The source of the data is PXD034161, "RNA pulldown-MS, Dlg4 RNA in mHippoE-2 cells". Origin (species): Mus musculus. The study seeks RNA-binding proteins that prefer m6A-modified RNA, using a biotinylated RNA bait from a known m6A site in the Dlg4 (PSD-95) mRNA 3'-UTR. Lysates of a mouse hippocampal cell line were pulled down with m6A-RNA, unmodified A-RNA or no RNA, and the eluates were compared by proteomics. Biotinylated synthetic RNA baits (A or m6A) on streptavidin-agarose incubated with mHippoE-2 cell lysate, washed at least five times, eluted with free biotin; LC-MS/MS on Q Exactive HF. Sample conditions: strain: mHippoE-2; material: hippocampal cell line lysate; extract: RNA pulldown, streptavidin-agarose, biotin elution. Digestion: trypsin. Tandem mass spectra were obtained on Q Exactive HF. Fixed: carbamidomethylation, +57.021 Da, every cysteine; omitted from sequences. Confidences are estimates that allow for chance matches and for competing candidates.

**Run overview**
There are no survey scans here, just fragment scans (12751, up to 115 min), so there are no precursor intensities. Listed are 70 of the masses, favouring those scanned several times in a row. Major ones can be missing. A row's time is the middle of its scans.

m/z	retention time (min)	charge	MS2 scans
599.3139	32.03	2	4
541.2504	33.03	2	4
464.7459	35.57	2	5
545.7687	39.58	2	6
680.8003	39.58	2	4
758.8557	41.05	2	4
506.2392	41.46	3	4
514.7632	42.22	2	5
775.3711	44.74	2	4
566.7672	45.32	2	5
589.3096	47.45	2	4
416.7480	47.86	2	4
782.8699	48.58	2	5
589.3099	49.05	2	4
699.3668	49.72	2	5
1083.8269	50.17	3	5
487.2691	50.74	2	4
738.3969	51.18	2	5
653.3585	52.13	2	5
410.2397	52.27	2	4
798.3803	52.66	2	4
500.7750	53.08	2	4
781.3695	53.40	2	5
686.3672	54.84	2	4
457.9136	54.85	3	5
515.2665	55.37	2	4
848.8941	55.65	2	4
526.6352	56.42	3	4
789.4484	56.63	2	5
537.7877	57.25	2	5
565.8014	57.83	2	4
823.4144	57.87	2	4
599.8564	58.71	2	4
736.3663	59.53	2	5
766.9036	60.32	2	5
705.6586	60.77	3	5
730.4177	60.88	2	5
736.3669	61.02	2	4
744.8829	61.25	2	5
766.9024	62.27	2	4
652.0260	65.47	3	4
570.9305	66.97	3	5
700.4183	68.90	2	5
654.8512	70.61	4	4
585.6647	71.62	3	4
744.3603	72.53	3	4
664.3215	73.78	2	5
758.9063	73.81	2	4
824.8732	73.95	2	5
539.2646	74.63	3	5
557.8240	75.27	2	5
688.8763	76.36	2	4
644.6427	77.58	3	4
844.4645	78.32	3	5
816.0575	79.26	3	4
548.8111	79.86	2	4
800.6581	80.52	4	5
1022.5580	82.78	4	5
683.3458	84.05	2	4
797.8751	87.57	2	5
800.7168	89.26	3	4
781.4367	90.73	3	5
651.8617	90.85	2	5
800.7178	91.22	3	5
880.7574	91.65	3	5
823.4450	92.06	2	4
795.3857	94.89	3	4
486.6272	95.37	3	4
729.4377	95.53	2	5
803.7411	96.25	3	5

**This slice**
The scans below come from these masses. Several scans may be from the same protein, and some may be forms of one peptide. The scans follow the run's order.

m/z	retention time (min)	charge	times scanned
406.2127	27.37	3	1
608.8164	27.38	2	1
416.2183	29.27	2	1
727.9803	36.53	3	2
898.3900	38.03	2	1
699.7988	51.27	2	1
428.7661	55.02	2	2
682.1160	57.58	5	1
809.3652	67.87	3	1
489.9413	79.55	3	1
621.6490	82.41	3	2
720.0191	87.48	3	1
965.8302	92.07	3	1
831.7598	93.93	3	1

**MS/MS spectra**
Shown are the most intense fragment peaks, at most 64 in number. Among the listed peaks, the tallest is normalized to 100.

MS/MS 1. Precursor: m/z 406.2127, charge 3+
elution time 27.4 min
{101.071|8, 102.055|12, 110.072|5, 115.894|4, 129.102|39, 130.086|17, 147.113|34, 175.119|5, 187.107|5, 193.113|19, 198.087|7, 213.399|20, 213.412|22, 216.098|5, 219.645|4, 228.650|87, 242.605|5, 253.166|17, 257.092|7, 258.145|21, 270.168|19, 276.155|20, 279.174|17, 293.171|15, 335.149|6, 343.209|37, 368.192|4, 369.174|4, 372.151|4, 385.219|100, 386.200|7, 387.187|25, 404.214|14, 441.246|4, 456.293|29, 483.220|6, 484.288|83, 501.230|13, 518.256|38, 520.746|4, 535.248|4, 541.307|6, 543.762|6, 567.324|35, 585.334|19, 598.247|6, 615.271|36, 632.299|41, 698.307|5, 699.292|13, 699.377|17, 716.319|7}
Peak annotations:
- 101.071: imm Q
- 102.055: imm E
- 129.102: y1-H2O
- 130.086: y1-NH3
- 147.113: y1
- 193.113: b3++
- 198.087: internal TN-H2O
- 216.098: internal TN
- 253.166: b2-NH3
- 258.145: y2-H2O
- 276.155: y2
- 293.171: b5++
- 368.192: b3-NH3
- 372.151: internal NQE
- 385.219: b3
- 386.200: y3-H2O
- 387.187: y3-NH3
- 404.214: y3
- 456.293: a4
- 484.288: b4
- 501.230: y4-NH3
- 518.256: y4
- 543.762: y9-NH3++
- 567.324: b5-H2O
- 585.334: b5
- 615.271: y5-NH3
- 632.299: y5
- 699.377: b6
- 716.319: y6-NH3
First choice: IRDVTNNQEK
How sure: 99%

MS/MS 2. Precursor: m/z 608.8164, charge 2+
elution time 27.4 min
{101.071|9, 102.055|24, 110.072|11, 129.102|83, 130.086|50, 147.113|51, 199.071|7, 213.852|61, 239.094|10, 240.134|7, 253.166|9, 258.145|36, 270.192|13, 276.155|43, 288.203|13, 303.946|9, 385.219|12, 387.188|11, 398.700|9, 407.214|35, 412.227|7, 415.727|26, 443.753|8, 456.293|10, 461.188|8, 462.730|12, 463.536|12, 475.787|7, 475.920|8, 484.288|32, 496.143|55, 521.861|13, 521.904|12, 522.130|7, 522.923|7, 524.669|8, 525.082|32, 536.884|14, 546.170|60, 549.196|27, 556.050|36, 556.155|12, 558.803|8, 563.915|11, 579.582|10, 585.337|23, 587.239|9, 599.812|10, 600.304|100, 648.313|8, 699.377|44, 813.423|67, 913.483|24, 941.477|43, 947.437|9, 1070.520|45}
The same neutral mass as scan 1, in a different charge state and at about the same time. The peaks in common include that scan's b3, b4, b5, b6, y1 and y2.
Peak annotations:
- 101.071: imm Q
- 102.055: imm E
- 129.102: y1-H2O
- 130.086: y1-NH3
- 147.113: y1
- 253.166: b2-NH3
- 258.145: y2-H2O
- 270.192: b2
- 276.155: y2
- 385.219: b3
- 387.188: y3-NH3
- 398.700: b7-NH3++
- 407.214: b7++
- 456.293: a4
- 462.730: b8-NH3++
- 484.288: b4
- 585.337: b5
- 599.812: prec-H2O++
- 600.304: prec-NH3++
- 699.377: b6
- 813.423: b7
- 913.483: a8
- 941.477: b8
- 947.437: y8
- 1070.520: b9
First choice: IRDVTNNQEK
How sure: 99%

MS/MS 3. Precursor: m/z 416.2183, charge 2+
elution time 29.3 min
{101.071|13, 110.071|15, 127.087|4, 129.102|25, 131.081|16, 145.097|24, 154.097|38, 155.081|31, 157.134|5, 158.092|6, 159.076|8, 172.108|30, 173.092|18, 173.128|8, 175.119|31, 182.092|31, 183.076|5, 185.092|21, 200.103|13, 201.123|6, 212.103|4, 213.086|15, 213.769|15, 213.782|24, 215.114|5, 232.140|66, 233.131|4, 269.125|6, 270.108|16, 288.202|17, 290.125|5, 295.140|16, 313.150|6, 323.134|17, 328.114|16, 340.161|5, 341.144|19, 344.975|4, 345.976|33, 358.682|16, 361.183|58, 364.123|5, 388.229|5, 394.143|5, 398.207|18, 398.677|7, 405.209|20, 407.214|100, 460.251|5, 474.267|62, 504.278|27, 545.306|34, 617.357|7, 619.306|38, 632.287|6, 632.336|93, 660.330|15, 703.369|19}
Peak annotations:
- 101.071: a1
- 131.081: internal AS-CO
- 158.092: y1-NH3
- 159.076: internal AS
- 172.108: a2
- 175.119: y1
- 182.092: b2-H2O
- 183.076: b2-NH3
- 200.103: b2
- 215.114: y2-NH3
- 232.140: y2
- 269.125: b3-H2O
- 270.108: b3-NH3
- 340.161: b4-H2O
- 341.144: b4-NH3
- 361.183: y3
- 407.214: prec-H2O++
- 474.267: y4
- 545.306: y5
- 632.336: y6
- 703.369: y7
First choice: QASALEGR
How sure: 99%

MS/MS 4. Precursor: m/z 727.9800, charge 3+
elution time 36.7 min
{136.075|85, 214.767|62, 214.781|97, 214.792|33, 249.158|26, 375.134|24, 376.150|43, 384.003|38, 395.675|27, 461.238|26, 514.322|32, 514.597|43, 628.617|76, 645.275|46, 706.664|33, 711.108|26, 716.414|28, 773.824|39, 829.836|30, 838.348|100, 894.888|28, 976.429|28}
Peak annotations:
- 136.075: imm Y
- 376.150: b3-H2O
- 395.675: y6++
- 645.275: y11++
- 773.824: y13++
- 829.836: y14-NH3++
- 838.348: y14++
- 894.888: y15++
- 976.429: y16++
First choice: ETYIEQEQGENAN(+0.98)DRNDR
How sure: 40%
Alternative assignments: ETYIEQEQGENANDRN(+0.98)DR (prob. 30%); ETYIEQEQGEN(+0.98)ANDRNDR (prob. 15%)

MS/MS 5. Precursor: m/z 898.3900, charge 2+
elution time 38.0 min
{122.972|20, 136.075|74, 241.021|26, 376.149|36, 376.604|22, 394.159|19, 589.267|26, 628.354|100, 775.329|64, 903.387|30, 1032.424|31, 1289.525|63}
Peak annotations:
- 136.075: imm Y
- 376.149: b3-H2O
- 394.159: b3
- 589.267: y5
- 775.329: y7
- 903.387: y8
- 1032.424: y9
- 1289.525: y11
First choice: ETYIEQEQGENANDR
How sure: 90%

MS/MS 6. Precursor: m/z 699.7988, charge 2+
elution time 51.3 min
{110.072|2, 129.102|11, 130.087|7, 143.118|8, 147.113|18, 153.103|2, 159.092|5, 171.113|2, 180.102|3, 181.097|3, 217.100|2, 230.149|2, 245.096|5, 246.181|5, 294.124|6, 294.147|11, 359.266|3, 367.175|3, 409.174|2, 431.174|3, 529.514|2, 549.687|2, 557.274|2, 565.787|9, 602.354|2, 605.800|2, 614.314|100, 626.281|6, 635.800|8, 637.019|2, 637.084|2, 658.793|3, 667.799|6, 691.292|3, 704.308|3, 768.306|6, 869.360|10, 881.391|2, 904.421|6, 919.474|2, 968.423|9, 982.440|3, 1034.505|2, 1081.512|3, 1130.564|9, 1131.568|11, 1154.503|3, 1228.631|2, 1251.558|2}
Peak annotations:
- 129.102: y1-H2O
- 130.087: y1-NH3
- 147.113: y1
- 159.092: imm W
- 181.097: b2-CH4SO
- 217.100: a2
- 230.149: y2-CH4SO
- 245.096: b2
- 294.147: y2
- 367.175: b3-CH4SO
- 409.174: y3
- 431.174: b3
- 626.281: y10++
- 667.799: prec-CH4SO++
- 691.292: prec-NH3++
- 704.308: y6-CH4SO
- 768.306: y6
- 881.391: y7
- 904.421: y8-CH4SO
- 968.423: y8
- 1154.503: y9
- 1251.558: y10
First choice: M(+15.99)PWSITEEDM(+15.99)K
How sure: 99%
Probably mixed in: GLPPNTTDQDLVK, charge 2, m/z 699.37; its peaks: b2 171.113, y2 246.181, y3 359.266, y5 602.354, y8 919.474, y10 1130.564

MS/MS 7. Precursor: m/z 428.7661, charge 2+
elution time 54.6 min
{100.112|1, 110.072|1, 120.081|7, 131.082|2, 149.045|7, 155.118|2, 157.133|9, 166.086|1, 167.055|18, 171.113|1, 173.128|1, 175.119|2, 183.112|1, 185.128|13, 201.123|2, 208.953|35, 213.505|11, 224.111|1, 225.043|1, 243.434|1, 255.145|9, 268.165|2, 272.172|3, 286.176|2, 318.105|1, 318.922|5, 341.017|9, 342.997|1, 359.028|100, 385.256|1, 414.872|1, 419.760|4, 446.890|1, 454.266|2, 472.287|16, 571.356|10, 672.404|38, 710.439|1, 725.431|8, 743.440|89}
Peak annotations: none made
First choice: no confident match

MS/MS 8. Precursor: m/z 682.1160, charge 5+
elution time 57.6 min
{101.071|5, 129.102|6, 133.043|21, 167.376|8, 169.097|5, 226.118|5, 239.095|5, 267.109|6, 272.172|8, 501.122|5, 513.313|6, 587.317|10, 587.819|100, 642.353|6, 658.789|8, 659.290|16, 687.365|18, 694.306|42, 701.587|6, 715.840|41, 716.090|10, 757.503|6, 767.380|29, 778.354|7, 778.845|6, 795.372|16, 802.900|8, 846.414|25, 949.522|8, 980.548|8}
Peak annotations:
- 101.071: imm Q
- 133.043: imm C(cam)
- 226.118: internal GAP
- 267.109: b2
- 272.172: y2
- 513.313: y4
- 642.353: y5
- 658.789: b11++
- 687.365: y14++
- 694.306: b12++
- 767.380: y15++
- 778.354: b14++
- 802.900: y16++
- 846.414: y17++
- 980.548: y9
First choice: EHYLRDDIGCGAPACSACGGAHAGPALELQPR
How sure: 90%

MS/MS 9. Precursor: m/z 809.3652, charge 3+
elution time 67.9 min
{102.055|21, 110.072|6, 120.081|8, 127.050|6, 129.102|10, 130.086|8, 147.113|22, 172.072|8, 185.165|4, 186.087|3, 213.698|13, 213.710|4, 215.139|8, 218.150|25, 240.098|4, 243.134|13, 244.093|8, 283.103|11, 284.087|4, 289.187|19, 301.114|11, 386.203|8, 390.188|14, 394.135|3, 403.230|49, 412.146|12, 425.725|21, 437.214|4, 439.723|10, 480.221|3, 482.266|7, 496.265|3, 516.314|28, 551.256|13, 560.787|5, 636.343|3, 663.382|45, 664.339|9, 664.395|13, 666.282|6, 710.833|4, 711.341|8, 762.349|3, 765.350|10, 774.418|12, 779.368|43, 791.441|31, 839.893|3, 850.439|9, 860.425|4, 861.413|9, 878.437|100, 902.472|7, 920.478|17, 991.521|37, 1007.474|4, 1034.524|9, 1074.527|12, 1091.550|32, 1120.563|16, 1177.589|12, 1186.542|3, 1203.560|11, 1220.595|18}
Peak annotations: none made
First choice: not identified

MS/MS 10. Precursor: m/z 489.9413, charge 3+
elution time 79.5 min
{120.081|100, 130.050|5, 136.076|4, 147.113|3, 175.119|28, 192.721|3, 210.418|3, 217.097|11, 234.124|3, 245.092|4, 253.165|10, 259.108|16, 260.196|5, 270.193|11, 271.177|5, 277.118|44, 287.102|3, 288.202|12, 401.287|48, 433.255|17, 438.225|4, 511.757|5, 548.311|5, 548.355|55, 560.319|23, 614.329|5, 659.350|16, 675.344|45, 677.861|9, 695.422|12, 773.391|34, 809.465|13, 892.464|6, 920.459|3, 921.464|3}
Peak annotations:
- 120.081: imm F
- 136.076: imm Y
- 175.119: y1
- 253.165: b2-NH3
- 270.193: b2
- 271.177: y2-NH3
- 288.202: y2
- 401.287: y3
- 433.255: b3
- 548.355: y4
- 659.350: b5
- 677.861: y10++
- 695.422: y5
- 773.391: b6
- 809.465: y6
- 892.464: a7
- 920.459: b7
- 921.464: b7 iso1
First choice: IRYPENFFLLR
How sure: 99%

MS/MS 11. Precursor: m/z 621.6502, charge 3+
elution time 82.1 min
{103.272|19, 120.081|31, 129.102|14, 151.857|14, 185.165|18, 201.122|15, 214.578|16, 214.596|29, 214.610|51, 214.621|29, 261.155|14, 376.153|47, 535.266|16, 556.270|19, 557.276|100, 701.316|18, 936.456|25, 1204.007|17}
Peak annotations:
- 201.122: a2
- 376.153: b3
- 535.266: y4
- 701.316: b6
- 936.456: y8
First choice: IDM(+15.99)VPELLSSNLCSLR
How sure: 90%

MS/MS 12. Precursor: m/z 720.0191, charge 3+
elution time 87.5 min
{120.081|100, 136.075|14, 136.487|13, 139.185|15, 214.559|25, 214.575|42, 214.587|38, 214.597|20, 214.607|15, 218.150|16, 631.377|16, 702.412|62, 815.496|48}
Peak annotations:
- 120.081: imm F
- 218.150: y2
- 631.377: y6
- 702.412: y7
- 815.496: y8
First choice: ETNSM(+15.99)VEEFM(+15.99)LLANISVAK
How sure: 60%

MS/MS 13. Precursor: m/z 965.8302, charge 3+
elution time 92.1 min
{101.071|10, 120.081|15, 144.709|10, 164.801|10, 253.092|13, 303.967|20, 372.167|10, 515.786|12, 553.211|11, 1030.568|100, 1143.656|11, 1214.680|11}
Peak annotations: none made
First choice: not identified

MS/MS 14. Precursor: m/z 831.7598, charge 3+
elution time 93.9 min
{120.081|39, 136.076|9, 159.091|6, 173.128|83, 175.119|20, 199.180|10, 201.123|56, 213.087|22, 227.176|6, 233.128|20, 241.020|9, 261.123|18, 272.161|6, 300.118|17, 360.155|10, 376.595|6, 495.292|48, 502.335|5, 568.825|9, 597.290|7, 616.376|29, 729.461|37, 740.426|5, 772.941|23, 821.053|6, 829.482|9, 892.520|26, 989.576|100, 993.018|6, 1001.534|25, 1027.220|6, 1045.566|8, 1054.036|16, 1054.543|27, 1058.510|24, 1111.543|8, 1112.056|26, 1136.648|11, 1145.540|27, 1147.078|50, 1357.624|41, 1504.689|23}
Peak annotations:
- 120.081: imm F
- 136.076: imm Y
- 173.128: a2
- 175.119: y1
- 199.180: internal LL-CO
- 201.123: b2
- 213.087: internal PD
- 227.176: internal LL
- 233.128: internal PY-CO
- 261.123: internal PY
- 272.161: b3
- 300.118: internal SPD
- 360.155: internal PDF
- 495.292: y8++
- 502.335: y4
- 568.825: y9++
- 616.376: y5
- 729.461: y6
- 892.520: y7
- 989.576: y8
- 1054.036: y18++
- 1054.543: y18++ iso1
- 1058.510: b10
- 1136.648: y9
- 1145.540: b11
- 1147.078: y20++
- 1357.624: b13
- 1504.689: b14
First choice: SLADSLDRAESPDFPYLNTLLR
How sure: 99%

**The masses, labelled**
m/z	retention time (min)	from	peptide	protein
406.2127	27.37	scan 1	IRDVTNNQEK	Dis3
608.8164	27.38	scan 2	IRDVTNNQEK	Dis3
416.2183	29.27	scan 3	QASALEGR	Dis3
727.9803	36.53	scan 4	ETYIEQEQGENAN(+0.98)DRNDR (site uncertain)	Dis3
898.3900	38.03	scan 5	ETYIEQEQGENANDR	Dis3
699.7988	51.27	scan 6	M(+15.99)PWSITEEDM(+15.99)K	Dis3
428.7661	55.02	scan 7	not assigned	-
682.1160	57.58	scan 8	EHYLRDDIGCGAPACSACGGAHAGPALELQPR	Dis3
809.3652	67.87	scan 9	not assigned	-
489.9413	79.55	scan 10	IRYPENFFLLR	Ppp1ca
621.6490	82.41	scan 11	IDM(+15.99)VPELLSSNLCSLR	Dis3
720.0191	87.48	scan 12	ETNSM(+15.99)VEEFM(+15.99)LLANISVAK (uncertain)	Dis3, if the peptide is right
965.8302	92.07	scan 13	not assigned	-
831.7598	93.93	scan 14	SLADSLDRAESPDFPYLNTLLR	Dis3

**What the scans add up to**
- Scans 1, 2, 3, 4, 5, 6, 8, 11 and 14: 8 peptides of Exosome complex exonuclease RRP44 (Dis3, Q9CSH3). These scans cover residues 22-53, 109-118, 130-147, 389-396, 455-465, 537-552 and 720-741 of its 958 residues. Scan 12 may belong here too.